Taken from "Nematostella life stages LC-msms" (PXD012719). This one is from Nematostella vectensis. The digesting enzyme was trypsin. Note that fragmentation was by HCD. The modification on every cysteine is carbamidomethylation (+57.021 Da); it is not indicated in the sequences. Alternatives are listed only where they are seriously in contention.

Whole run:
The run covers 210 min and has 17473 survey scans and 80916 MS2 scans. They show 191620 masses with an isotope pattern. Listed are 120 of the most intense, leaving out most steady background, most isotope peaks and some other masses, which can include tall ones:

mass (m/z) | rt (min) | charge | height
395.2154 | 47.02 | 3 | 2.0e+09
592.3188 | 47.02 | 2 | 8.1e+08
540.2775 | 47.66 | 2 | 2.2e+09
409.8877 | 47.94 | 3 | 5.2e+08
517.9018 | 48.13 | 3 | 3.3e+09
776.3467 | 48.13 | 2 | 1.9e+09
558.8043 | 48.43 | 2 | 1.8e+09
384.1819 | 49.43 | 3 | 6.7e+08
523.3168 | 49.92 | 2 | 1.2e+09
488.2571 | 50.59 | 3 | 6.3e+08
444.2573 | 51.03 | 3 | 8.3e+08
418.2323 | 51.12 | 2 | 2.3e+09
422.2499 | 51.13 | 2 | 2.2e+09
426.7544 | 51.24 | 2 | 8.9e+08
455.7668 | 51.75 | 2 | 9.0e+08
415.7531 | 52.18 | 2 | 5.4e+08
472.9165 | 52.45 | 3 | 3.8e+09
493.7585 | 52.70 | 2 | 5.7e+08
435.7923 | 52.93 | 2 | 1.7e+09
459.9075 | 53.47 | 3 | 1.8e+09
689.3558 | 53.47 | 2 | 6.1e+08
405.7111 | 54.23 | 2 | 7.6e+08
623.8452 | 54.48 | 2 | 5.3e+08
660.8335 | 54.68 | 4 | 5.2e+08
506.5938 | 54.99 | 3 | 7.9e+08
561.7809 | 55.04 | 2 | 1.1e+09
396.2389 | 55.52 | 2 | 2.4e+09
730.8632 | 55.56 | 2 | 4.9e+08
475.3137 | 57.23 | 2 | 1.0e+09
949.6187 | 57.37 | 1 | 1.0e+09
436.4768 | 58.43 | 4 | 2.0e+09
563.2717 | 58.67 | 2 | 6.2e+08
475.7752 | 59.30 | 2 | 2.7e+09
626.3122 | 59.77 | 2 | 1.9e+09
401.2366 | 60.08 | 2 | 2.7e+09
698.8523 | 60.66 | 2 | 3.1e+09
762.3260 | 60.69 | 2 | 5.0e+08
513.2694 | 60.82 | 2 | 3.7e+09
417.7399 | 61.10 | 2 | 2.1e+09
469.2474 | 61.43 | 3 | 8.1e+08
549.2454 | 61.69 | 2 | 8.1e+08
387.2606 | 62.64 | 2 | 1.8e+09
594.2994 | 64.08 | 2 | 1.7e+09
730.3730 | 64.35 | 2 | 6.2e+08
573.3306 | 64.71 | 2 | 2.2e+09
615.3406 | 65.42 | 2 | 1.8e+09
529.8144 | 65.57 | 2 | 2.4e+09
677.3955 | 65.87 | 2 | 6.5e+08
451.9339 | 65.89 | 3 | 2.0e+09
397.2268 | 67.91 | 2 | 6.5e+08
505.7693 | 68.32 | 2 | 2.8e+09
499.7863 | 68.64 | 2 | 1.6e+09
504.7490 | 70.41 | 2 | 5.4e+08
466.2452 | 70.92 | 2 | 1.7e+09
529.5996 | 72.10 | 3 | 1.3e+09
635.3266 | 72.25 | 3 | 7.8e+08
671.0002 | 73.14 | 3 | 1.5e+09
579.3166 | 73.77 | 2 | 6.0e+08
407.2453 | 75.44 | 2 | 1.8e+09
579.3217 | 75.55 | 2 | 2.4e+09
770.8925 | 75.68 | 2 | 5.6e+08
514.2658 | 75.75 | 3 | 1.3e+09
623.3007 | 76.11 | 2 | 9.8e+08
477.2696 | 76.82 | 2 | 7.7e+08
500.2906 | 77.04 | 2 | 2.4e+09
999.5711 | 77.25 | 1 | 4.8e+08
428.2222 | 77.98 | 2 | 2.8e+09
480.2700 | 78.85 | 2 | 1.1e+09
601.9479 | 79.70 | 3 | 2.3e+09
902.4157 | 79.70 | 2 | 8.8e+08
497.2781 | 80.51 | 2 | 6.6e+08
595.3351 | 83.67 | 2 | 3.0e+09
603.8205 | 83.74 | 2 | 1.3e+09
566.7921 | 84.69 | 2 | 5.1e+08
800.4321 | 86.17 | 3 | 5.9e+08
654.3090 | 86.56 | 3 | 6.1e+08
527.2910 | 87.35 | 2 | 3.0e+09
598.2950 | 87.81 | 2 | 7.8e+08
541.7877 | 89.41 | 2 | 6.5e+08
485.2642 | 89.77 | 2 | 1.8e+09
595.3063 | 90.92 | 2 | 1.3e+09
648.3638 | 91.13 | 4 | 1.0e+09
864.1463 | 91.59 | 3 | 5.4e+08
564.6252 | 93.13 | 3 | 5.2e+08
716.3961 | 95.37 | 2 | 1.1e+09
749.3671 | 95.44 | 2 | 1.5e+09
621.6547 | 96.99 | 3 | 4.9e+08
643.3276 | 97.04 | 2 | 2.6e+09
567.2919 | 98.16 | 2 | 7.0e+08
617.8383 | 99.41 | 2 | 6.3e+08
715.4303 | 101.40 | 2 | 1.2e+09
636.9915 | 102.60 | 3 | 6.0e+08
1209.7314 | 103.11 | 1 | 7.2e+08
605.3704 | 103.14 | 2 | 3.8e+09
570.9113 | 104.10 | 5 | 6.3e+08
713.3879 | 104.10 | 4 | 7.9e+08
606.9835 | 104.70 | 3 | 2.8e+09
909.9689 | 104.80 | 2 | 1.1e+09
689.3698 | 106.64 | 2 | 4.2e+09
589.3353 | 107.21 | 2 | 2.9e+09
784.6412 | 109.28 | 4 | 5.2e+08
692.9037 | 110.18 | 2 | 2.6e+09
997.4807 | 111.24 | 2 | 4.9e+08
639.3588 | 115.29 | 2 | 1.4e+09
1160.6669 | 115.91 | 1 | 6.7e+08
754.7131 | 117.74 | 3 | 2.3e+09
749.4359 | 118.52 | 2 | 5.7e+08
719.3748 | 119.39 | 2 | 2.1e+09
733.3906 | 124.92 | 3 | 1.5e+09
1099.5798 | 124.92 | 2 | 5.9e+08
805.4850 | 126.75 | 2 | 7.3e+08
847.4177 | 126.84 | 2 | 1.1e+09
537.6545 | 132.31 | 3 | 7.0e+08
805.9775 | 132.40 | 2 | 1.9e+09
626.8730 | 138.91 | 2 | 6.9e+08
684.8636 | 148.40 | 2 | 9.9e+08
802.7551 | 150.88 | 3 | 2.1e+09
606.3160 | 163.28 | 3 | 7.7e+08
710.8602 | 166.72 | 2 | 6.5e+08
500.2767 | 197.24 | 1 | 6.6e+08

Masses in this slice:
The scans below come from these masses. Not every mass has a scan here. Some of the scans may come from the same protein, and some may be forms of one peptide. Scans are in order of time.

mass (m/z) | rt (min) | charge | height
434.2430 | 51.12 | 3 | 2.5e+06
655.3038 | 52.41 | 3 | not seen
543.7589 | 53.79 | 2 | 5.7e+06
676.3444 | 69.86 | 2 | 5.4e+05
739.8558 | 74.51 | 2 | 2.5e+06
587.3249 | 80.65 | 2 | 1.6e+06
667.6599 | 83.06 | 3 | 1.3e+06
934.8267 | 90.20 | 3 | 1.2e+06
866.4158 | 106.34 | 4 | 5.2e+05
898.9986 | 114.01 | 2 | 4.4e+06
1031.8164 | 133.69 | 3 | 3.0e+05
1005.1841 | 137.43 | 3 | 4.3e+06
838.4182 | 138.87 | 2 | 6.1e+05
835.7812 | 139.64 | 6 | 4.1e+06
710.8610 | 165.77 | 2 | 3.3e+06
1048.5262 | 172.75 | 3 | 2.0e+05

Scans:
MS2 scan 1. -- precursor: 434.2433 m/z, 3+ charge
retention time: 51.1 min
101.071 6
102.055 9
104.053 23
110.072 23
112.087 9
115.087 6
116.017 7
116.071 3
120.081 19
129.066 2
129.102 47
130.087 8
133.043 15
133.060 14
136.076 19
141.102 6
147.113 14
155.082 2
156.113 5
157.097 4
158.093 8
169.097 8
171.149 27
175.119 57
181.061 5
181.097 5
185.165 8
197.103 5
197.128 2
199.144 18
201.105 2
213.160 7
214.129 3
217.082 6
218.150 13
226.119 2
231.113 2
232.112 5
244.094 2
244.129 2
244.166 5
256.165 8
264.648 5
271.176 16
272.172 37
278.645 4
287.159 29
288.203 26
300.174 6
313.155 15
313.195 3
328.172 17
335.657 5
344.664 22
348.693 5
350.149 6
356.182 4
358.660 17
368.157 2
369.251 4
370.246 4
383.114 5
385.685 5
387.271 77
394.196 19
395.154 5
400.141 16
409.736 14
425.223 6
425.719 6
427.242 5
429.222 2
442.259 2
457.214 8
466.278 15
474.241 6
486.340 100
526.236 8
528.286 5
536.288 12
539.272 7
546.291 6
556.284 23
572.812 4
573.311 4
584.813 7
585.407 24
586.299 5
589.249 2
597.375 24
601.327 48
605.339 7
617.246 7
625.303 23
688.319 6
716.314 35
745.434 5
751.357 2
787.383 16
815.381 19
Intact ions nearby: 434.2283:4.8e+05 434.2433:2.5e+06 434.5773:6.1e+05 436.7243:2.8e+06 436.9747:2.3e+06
Labelled peaks: 102.055: imm. E; 112.087: imm. R-NH3; 129.102: a2; 133.043: imm. C(cam); 157.097: b2; 158.093: y1-NH3; 171.149: int(VV-CO); 175.119: y1; 185.165: int(VI-CO); 199.144: int(VV); 213.160: int(VI); 214.129: int(GR); 244.094: int(NE); 271.176: y2-NH3; 278.645: b5^2; 288.203: y2; 313.195: b3; 328.172: int(GRN); 350.149: b6-NH3^2; 358.660: b6^2; 370.246: y3-NH3; 387.271: y3; 427.242: b4; 457.214: int(GRNE); 486.340: y4; 528.286: a5; 556.284: b5; 572.812: y9^2; 573.311: y9^2 M+1; 585.407: y5; 601.327: y10^2; 688.319: a6; 716.314: b6; 745.434: y6; 787.383: a7; 815.381: b7
Candidates, best first:
1. VGRNECVVVIR, confident, 99%
Source protein: Eukaryotic translation initiation factor 2 subunit 1 (NEMVEDRAFT_v1g185797, A7S534)

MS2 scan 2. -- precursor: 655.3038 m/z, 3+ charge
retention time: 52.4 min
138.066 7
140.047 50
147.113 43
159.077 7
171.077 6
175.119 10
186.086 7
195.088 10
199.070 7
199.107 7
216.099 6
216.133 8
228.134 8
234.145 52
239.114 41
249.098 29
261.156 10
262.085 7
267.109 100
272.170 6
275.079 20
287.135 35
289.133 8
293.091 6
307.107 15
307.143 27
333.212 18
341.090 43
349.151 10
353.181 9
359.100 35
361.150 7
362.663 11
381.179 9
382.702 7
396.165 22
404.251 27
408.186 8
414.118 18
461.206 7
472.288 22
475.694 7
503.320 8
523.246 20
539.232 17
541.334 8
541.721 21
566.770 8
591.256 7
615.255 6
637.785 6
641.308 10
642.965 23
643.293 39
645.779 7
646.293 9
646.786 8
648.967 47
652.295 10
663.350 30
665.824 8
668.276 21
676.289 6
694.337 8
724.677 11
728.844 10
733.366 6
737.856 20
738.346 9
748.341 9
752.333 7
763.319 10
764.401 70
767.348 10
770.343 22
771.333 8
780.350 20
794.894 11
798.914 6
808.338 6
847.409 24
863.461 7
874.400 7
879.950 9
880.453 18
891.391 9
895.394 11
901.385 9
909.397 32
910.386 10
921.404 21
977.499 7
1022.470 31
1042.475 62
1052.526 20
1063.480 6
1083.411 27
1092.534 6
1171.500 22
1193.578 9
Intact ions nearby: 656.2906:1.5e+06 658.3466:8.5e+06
Labelled peaks: 147.113: y1; 199.070: b2-NH3; 216.099: b2; 216.133: y2-H2O; 234.145: y2; 333.212: y3; 359.100: b3-NH3; 382.702: y7^2; 404.251: y4; 503.320: y5; 541.721: b10-H2O^2; 591.256: b11-H2O^2; 615.255: b6-H2O; 648.967: precursor-H2O^3; 663.350: y6; 665.824: y12^2; 694.337: y13^2; 728.844: y14-H2O^2; 737.856: y14^2; 764.401: y7; 771.333: b14-H2O^2; 863.461: y8; 874.400: y16^2; 977.499: y9; 1083.411: b10-NH3; 1092.534: y10; 1193.578: y11
Candidates, best first:
1. QSCLSGHTDNVTCVAVSK picked at isotope +1, fairly confident, 95%
Source protein: Cilia- and flagella-associated protein 52 (NEMVEDRAFT_v1g84810, A7RKM0)

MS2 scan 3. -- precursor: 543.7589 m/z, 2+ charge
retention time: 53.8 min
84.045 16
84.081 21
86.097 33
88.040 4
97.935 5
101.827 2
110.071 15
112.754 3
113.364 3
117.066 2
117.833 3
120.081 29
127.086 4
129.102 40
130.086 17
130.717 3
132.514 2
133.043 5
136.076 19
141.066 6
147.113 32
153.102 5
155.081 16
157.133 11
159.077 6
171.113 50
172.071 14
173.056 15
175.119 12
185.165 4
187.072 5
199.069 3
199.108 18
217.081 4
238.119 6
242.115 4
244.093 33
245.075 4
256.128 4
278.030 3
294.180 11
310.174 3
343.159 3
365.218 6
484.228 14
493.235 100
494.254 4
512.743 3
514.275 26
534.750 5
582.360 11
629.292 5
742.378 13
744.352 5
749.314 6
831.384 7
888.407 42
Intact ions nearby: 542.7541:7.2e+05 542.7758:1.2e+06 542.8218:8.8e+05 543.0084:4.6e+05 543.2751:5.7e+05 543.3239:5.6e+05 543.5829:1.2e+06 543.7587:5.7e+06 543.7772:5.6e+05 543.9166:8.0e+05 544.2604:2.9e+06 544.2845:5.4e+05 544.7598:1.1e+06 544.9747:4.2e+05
Labelled peaks: 84.045: imm. E-H2O; 84.081: imm. K-NH3; 120.081: imm. F; 127.086: int(PG-CO); 129.102: y1-H2O; 130.086: y1-NH3; 136.076: imm. Y; 147.113: y1; 155.081: int(PG); 171.113: a2; 199.108: b2; 238.119: b3-H2O; 242.115: int(PGS); 256.128: b3; 294.180: y2; 343.159: b4; 365.218: y3; 484.228: y9-H2O^2; 493.235: y9^2; 494.254: y4; 534.750: precursor-H2O^2; 744.352: y6; 831.384: y7; 888.407: y8
Candidates, best first:
1. TPGSSYEAFK, confident, 99%
Source protein: Eukaryotic translation initiation factor 2 subunit 1 (NEMVEDRAFT_v1g185797, A7S534)

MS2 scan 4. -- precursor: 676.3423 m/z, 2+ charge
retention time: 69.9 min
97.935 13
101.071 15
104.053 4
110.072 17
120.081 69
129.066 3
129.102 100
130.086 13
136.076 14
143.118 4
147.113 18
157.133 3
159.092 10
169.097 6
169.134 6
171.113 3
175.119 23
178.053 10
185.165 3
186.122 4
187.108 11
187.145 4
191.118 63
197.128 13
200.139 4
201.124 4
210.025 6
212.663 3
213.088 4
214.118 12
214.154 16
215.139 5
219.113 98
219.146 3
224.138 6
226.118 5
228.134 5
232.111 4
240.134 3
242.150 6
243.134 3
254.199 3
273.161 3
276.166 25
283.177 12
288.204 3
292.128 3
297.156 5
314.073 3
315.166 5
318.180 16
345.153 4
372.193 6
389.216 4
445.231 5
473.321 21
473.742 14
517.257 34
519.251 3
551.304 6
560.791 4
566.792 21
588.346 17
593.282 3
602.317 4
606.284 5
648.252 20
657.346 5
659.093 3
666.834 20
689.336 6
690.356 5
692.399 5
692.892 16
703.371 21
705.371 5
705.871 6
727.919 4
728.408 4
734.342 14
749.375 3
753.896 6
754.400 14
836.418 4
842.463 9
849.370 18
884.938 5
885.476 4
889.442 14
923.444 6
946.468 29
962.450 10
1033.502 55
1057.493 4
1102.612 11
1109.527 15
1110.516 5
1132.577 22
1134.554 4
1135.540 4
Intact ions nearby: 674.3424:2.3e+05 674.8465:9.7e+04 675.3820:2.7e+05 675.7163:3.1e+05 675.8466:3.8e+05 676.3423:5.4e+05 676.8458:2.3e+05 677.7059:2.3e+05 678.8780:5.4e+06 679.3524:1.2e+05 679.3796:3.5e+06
Labelled peaks: 120.081: imm. F; 159.092: imm. W; 169.097: int(VS-H2O); 175.119: y1; 186.122: int(GK); 187.108: int(VS); 191.118: a2; 219.113: b2; 288.204: y2; 318.180: b3; 445.231: y7^2; 473.321: y4; 473.742: y8^2; 517.257: y9^2; 566.792: y10^2; 588.346: y5; 666.834: precursor-H2O^2; 703.371: y6; 889.442: y7; 946.468: y8; 1033.502: y9; 1132.577: y10
Candidates, best first:
1. AFVSGWDDGKIR picked at isotope +1, confident, 99%
Source protein: Cilia- and flagella-associated protein 52 (NEMVEDRAFT_v1g84810, A7RKM0)

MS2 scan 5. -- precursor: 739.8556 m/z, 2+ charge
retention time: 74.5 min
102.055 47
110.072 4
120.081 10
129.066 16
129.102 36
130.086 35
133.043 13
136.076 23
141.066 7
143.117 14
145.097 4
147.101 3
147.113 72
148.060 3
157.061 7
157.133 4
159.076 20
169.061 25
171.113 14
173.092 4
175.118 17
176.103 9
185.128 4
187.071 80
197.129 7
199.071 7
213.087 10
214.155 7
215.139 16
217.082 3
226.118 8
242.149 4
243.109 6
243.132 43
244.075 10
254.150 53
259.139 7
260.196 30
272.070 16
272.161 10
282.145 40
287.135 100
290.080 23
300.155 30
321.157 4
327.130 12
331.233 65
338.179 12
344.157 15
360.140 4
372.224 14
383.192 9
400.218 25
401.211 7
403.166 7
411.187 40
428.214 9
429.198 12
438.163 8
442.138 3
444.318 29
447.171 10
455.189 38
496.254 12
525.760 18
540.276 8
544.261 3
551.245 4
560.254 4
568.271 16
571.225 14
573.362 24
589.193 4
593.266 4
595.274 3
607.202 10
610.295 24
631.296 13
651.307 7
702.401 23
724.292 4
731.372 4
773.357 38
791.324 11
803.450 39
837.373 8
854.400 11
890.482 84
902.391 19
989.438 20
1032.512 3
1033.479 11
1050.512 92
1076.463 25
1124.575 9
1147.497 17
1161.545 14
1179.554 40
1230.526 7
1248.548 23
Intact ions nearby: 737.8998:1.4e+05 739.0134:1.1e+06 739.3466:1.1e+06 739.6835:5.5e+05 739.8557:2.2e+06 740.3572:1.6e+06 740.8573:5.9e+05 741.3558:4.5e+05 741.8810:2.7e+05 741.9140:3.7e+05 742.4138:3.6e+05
Labelled peaks: 102.055: a1; 129.102: y1-H2O; 130.086: y1-NH3; 133.043: imm. C(cam); 143.117: int(GL-CO); 147.113: y1; 157.133: int(IA-CO); 159.076: a2; 169.061: b2-H2O; 171.113: int(GL); 185.128: int(IA); 187.071: b2; 215.139: int(LE-CO); 243.132: int(LE); 260.196: y2; 272.070: int(EC-H2O); 272.161: a3; 282.145: b3-H2O; 290.080: int(EC); 300.155: b3; 331.233: y3; 360.140: int(TEE); 403.166: int(LEC); 411.187: b4-H2O; 429.198: b4; 444.318: y4; 447.171: int(STEE); 525.760: y9^2; 573.362: y5; 702.401: y6; 803.450: y7; 890.482: y8; 1033.479: y9-NH3; 1050.512: y9; 1161.545: y10-H2O; 1179.554: y10
Candidates, best first:
1. EGLECSTEEIAIK, confident, 99%
Source protein: Eukaryotic translation initiation factor 2 subunit 1 (NEMVEDRAFT_v1g185797, A7S534)

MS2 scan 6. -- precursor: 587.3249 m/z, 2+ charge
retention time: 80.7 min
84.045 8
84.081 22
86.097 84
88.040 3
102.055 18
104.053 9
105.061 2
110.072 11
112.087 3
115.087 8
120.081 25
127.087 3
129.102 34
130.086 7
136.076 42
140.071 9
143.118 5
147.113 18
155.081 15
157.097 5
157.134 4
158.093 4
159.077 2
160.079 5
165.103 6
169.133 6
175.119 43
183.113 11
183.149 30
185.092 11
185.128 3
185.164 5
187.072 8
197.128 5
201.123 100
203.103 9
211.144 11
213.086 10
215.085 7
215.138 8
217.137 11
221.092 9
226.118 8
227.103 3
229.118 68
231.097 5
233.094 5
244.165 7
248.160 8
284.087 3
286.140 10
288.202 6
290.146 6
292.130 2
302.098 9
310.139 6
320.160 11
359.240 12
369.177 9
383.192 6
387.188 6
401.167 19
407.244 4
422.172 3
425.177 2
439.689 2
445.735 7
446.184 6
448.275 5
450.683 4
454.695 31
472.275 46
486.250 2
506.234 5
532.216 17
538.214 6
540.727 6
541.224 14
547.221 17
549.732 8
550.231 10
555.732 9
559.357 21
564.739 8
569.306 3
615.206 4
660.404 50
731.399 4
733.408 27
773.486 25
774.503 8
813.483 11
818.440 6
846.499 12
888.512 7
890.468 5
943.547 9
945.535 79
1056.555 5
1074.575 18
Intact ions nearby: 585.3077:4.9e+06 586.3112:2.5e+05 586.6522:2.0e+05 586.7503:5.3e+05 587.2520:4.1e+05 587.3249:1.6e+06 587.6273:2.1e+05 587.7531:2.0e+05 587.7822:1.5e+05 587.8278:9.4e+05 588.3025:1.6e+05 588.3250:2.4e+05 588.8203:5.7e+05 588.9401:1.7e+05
Labelled peaks: 84.045: imm. E-H2O; 86.097: imm. L/I; 88.040: imm. D; 102.055: imm. E; 112.087: imm. R-NH3; 157.134: int(IA-CO); 158.093: y1-NH3; 159.077: int(EG-CO); 175.119: y1; 185.128: int(IA); 187.072: int(EG); 197.128: int(IT-H2O); 201.123: a2; 215.138: int(IT); 229.118: b2; 284.087: int(EGD-H2O); 286.140: b3; 288.202: y2; 302.098: int(EGD); 359.240: y3; 387.188: int(GDIT); 401.167: b4; 559.357: y5; 660.404: y6; 773.486: y7; 888.512: y8; 945.535: y9; 1074.575: y10
Candidates, best first:
1. VEGDITSIALR, confident, 99%
Source protein: Cilia- and flagella-associated protein 52 (NEMVEDRAFT_v1g84810, A7RKM0)

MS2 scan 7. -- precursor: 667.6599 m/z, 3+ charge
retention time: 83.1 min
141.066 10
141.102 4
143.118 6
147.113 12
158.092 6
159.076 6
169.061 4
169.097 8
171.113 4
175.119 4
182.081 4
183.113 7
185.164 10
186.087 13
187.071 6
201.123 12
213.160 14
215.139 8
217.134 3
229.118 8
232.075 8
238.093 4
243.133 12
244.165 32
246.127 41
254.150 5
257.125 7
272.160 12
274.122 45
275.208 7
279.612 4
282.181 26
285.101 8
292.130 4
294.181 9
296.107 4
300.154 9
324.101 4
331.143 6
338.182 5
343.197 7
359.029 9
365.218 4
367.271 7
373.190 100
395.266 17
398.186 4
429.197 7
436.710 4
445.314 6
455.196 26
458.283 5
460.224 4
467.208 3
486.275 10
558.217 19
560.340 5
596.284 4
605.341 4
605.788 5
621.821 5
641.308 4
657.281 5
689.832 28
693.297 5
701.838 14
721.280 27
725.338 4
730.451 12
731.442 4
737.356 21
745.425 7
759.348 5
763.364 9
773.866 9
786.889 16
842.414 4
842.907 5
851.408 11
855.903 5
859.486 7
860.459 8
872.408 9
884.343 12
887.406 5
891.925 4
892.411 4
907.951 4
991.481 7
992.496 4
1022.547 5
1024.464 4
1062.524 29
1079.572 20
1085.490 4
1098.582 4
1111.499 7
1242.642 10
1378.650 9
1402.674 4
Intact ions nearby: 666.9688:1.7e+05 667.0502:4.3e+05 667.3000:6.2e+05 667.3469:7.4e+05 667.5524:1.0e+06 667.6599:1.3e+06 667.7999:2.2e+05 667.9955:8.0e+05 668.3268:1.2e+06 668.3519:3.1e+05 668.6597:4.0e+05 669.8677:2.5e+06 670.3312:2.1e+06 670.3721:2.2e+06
Labelled peaks: 147.113: y1; 159.076: a2; 169.061: b2-H2O; 187.071: b2; 272.160: a3; 275.208: y2; 300.154: b3; 331.143: int(VAC); 429.197: b4; 445.314: y4; 560.340: y5; 621.821: y11^2; 701.838: y12^2; 730.451: y7; 737.356: y13^2; 786.889: y14^2; 842.414: y15-H2O^2; 842.907: y15-NH3^2; 851.408: y15^2; 859.486: y8; 907.951: y16^2; 1022.547: y9; 1079.572: y10; 1242.642: y11; 1402.674: y12
Candidates, best first:
1. ADIEVACYGYEGIDAVKK, confident, 99%
Source protein: Eukaryotic translation initiation factor 2 subunit 1 (NEMVEDRAFT_v1g185797, A7S534)

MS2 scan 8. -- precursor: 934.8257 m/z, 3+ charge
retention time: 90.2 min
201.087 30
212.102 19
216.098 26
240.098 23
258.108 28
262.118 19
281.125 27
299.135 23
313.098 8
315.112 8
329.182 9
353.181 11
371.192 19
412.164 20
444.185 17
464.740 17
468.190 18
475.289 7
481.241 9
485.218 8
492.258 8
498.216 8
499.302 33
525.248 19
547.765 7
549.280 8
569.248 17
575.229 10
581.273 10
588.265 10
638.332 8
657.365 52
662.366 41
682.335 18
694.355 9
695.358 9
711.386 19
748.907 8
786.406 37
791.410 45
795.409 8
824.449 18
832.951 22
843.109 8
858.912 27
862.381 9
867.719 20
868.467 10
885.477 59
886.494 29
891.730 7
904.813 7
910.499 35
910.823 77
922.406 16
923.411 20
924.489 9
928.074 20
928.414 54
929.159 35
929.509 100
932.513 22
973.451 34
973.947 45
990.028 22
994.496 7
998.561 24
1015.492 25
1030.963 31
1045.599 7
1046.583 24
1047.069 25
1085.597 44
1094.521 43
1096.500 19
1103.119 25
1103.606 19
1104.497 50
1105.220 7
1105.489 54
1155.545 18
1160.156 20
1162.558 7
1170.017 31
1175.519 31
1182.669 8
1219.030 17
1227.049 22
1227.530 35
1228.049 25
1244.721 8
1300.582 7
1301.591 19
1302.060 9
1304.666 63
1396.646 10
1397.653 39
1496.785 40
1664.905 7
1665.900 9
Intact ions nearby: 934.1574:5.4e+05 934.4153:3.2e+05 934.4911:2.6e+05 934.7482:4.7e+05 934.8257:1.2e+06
Labelled peaks: 216.098: b2; 281.125: int(PNS-H2O); 299.135: int(PNS); 329.182: b3; 499.302: y4; 547.765: b10^2; 657.365: y6; 748.907: y14^2; 786.406: y7; 885.477: y8; 998.561: y9; 1085.597: y10; 1094.521: b10; 1304.666: b12
Candidates, best first:
1. SQLVSAHQDQPLPNSLSIVEGTPQVR picked at isotope +2, fairly confident, 90%
Source protein: uridine/cytidine kinase (NEMVEDRAFT_v1g206949, A7S545)

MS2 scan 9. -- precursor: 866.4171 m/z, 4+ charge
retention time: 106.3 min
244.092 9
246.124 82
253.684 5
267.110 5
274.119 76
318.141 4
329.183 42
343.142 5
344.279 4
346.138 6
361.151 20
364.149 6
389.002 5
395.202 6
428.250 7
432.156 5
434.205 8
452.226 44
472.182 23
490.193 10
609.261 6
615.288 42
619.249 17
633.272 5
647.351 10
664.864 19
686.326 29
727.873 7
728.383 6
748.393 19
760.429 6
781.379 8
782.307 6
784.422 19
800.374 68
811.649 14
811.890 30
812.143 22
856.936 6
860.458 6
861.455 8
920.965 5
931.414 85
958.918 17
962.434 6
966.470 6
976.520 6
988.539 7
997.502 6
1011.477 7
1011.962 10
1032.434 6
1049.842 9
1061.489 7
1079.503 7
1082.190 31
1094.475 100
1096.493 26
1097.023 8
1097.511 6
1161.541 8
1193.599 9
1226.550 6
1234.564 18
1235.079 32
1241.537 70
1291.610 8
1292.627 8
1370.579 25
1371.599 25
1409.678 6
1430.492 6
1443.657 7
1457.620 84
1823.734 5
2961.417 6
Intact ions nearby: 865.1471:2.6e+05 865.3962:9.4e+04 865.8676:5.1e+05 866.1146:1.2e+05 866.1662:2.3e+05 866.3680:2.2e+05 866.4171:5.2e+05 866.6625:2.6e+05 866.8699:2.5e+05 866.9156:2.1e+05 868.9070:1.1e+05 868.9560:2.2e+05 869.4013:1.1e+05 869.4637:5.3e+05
Labelled peaks: 329.183: b3; 428.250: b4; 647.351: y6; 748.393: y7; 781.379: y14^2; 811.890: y28^4; 812.143: y28^4 M+1; 861.455: b8; 962.434: y25^3; 1011.477: y17^2; 1082.190: y28^3; 1096.493: y19^2; 1234.564: y21^2
Candidates, best first:
1. SQIVFANTMFEAVCYHPSDCQIITAGTDRK picked at isotope +3, leaning, 75%
2. SQIVFANTMFEAVCYHPSDCQ(+0.98)IITAGTDRK picked at isotope +2, doubtful, 10%
3. something else, doubtful, 15%
Either deamidation, or the instrument picked a heavier isotope.
Source protein: Cilia- and flagella-associated protein 52 (NEMVEDRAFT_v1g84810, A7RKM0)

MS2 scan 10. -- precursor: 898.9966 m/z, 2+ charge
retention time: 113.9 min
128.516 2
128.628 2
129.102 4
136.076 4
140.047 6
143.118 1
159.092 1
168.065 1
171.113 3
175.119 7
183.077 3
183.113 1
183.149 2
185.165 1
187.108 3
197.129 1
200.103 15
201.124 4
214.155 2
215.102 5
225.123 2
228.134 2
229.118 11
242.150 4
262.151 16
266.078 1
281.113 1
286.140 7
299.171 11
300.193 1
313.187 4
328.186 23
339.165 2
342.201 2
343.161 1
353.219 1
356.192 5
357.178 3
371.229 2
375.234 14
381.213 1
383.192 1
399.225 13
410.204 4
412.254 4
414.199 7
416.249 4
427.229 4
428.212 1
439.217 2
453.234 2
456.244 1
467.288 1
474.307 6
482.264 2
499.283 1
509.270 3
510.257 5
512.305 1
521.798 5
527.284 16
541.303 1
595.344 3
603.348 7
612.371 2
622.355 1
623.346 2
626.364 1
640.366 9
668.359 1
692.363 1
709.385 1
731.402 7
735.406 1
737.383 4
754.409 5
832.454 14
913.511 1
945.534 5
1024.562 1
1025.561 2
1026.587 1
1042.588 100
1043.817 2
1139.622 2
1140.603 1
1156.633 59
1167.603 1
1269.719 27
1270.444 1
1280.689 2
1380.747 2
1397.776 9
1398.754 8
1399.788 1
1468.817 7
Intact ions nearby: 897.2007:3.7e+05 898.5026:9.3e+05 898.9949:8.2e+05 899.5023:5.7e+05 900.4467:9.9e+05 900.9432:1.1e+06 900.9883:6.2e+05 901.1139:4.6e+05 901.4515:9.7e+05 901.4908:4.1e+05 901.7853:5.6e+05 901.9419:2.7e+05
Labelled peaks: nothing assigned
Candidates, best first: no peptide assigned

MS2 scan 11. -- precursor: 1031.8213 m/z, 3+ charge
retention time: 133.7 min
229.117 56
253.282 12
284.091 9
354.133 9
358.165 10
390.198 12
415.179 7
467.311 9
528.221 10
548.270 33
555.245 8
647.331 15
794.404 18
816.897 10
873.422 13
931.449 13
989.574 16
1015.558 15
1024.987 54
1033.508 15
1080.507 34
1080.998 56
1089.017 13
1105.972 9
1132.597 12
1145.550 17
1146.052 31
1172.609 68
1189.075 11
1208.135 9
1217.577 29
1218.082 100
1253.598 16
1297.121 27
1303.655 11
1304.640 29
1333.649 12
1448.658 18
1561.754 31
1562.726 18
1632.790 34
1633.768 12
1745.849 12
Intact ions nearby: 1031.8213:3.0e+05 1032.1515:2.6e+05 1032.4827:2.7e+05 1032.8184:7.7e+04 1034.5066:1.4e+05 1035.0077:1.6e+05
Labelled peaks: 229.117: b2; 358.165: b3; 390.198: y4; 415.179: b4; 548.270: y6; 647.331: y7; 794.404: y8; 816.897: y16^2; 873.422: y17^2; 931.449: y9; 1024.987: y20^2; 1080.507: y21-NH3^2; 1089.017: y21^2; 1145.550: y22^2; 1146.052: y22^2 M+1; 1189.075: y23^2; 1217.577: y24^2; 1333.649: y13; 1448.658: y14; 1561.754: y15; 1632.790: y16; 1745.849: y17
Candidates, best first:
1. DLEGSSAGSIQGMDIALDDSVTHFVTGGADK, fairly confident, 90%
Source protein: Cilia- and flagella-associated protein 52 (NEMVEDRAFT_v1g84810, A7RKM0)

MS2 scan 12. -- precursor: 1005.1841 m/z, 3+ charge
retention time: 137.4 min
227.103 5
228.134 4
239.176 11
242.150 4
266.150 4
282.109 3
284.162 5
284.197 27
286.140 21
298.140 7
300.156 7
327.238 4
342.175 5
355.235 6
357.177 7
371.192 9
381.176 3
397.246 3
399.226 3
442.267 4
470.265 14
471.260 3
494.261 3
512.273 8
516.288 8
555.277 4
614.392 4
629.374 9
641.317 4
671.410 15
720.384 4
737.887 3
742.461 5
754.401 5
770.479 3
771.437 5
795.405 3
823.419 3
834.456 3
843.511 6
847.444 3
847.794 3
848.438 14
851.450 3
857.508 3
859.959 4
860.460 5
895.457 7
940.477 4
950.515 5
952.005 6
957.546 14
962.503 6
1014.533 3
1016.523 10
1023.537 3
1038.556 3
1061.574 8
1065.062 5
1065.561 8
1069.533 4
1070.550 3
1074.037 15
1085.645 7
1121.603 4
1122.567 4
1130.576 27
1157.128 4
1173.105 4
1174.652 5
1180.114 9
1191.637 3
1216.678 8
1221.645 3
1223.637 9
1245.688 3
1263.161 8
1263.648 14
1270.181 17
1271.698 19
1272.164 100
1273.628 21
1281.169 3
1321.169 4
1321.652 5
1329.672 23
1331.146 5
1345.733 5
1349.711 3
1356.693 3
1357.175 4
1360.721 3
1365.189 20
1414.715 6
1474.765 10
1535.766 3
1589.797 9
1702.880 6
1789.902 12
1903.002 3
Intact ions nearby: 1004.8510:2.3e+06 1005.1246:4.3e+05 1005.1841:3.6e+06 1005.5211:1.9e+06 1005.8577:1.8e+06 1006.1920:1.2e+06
Labelled peaks: 228.134: int(LN); 242.150: int(AVA); 266.150: int(PSV-H2O); 284.162: int(PSV); 284.197: b3; 286.140: int(VAD); 327.238: a4; 342.175: int(LNN); 355.235: b4; 357.177: int(AVAD); 397.246: int(PSVL); 442.267: a5; 470.265: b5; 512.273: int(PSVLD); 516.288: y4; 629.374: y5; 641.317: int(PSVLDE); 737.887: y12^2; 742.461: y6; 795.405: y13^2; 843.511: y7; 895.457: y15^2; 952.005: y16^2; 957.546: y8; 1016.523: y17^2; 1074.037: y18^2; 1085.645: y9; 1130.576: y19^2; 1180.114: y20^2; 1216.678: y10; 1223.637: b12; 1263.161: y22-H2O^2; 1263.648: y22-NH3^2; 1272.164: y22^2; 1321.169: y23-NH3^2; 1329.672: y23^2; 1345.733: y11; 1356.693: y24-NH3^2; 1365.189: y24^2; 1414.715: y25^2; 1474.765: y12; 1589.797: y13; 1702.880: y14; 1789.902: y15; 1903.002: y16
Candidates, best first:
1. LAVADPSVLDELSLDEEMKNTLLNNIR picked at isotope +1, fairly confident, 90%
Source protein: Eukaryotic translation initiation factor 2 subunit 1 (NEMVEDRAFT_v1g185797, A7S534)

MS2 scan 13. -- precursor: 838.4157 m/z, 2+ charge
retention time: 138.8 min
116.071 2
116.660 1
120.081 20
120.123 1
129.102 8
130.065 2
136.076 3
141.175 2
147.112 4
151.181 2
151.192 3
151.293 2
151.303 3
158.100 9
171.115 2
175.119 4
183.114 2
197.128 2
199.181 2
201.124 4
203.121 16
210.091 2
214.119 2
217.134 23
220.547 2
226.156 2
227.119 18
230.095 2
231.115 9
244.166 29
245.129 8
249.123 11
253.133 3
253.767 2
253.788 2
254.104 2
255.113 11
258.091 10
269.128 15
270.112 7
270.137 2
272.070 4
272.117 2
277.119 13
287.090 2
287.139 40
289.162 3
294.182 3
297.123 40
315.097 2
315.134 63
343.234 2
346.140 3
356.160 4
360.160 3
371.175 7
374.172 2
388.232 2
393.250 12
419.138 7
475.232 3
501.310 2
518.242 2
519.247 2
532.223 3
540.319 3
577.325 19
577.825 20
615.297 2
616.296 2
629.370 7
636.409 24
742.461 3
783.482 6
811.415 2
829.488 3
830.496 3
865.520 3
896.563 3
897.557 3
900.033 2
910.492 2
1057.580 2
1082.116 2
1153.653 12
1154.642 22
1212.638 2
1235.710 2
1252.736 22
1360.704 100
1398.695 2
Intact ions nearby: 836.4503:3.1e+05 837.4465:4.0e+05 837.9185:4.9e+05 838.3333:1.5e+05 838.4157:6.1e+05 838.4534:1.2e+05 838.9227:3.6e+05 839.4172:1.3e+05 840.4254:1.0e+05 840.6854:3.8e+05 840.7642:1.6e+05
Labelled peaks: nothing assigned
Candidates, best first: no reliable match

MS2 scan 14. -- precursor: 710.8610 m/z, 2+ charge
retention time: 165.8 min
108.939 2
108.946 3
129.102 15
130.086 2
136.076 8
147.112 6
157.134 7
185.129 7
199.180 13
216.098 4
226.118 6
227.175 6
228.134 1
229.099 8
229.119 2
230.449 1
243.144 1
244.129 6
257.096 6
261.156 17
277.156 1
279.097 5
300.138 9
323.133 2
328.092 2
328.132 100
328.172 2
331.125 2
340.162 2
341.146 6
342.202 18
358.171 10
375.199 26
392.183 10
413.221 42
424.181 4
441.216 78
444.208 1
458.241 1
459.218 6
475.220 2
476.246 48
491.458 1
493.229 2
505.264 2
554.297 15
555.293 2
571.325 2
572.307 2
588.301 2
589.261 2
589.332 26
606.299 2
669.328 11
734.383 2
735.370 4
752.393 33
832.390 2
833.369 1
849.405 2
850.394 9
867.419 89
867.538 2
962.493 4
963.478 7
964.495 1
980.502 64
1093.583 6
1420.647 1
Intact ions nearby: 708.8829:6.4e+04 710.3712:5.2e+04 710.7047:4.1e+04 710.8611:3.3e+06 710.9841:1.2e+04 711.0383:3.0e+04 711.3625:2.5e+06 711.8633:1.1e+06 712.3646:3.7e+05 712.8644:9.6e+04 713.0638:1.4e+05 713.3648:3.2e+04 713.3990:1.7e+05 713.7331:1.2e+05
Labelled peaks: nothing assigned
Candidates, best first: unassigned

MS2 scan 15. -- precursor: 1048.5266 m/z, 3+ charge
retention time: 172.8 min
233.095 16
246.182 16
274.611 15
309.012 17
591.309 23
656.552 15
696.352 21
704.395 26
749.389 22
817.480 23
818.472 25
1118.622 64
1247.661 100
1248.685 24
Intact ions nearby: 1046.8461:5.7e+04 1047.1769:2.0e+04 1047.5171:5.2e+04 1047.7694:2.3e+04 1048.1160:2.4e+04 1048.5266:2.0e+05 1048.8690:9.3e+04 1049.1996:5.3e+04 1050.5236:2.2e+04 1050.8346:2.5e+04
Labelled peaks: 591.309: y5; 704.395: y6; 817.480: y7; 1118.622: y10; 1247.661: y11
Candidates, best first:
1. SIAEMGAYVNLLEYN(+0.98)NIEGMILLSELSR, doubtful, 25%
2. SIAEMGAYVN(+0.98)LLEYNNIEGMILLSELSR, doubtful, 20%
3. SIAEMGAYVNLLEYNN(+0.98)IEGMILLSELSR, doubtful, 10%
4. SIAEMGAYVNLLEYNNIEGMILLSELSR picked at isotope +1, doubtful, 5%
5. something else, tentative, 40%
Either deamidation, or the instrument picked a heavier isotope.
Source protein: Eukaryotic translation initiation factor 2 subunit 1 (NEMVEDRAFT_v1g185797, A7S534), if the peptide is right

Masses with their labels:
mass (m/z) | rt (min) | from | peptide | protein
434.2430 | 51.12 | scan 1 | VGRNECVVVIR | Eukaryotic translation initiation factor 2 subunit 1 (A7S534)
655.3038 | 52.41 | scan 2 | QSCLSGHTDNVTCVAVSK picked at isotope +1 | Cilia- and flagella-associated protein 52 (A7RKM0)
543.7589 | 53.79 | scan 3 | TPGSSYEAFK | Eukaryotic translation initiation factor 2 subunit 1 (A7S534)
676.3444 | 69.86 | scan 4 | AFVSGWDDGKIR picked at isotope +1 | Cilia- and flagella-associated protein 52 (A7RKM0)
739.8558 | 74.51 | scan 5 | EGLECSTEEIAIK | Eukaryotic translation initiation factor 2 subunit 1 (A7S534)
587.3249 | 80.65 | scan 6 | VEGDITSIALR | Cilia- and flagella-associated protein 52 (A7RKM0)
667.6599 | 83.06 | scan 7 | ADIEVACYGYEGIDAVKK | Eukaryotic translation initiation factor 2 subunit 1 (A7S534)
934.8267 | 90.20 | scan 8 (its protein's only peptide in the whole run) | SQLVSAHQDQPLPNSLSIVEGTPQVR picked at isotope +2 | uridine/cytidine kinase (A7S545) (rests on one peptide)
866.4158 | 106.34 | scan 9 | SQIVFANTMFEAVCYHPSDCQIITAGTDRK picked at isotope +3 (uncertain) | Cilia- and flagella-associated protein 52 (A7RKM0)
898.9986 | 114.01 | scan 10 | unknown | -
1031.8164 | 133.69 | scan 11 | DLEGSSAGSIQGMDIALDDSVTHFVTGGADK | Cilia- and flagella-associated protein 52 (A7RKM0)
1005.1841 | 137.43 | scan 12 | LAVADPSVLDELSLDEEMKNTLLNNIR picked at isotope +1 | Eukaryotic translation initiation factor 2 subunit 1 (A7S534)
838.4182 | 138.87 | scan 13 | unknown | -
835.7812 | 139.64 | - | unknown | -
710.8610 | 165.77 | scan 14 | unknown | -
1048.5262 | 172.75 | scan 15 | SIAEMGAYVNLLEYN(+0.98)NIEGMILLSELSR (only a guess) | Eukaryotic translation initiation factor 2 subunit 1 (A7S534), if the peptide is right

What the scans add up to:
- Scans 1, 3, 5, 7 and 12: 5 peptides of Eukaryotic translation initiation factor 2 subunit 1 (NEMVEDRAFT_v1g185797, A7S534). These scans cover residues 63-73, 142-178, 190-207 and 211-223 of its 313 residues. Scan 15 may belong here too.
- Scans 2, 4, 6, 9 and 11: 5 peptides of Cilia- and flagella-associated protein 52 (NEMVEDRAFT_v1g84810, A7RKM0). These scans cover residues 55-72, 292-302, 391-402, 495-524 and 538-568 of its 631 residues.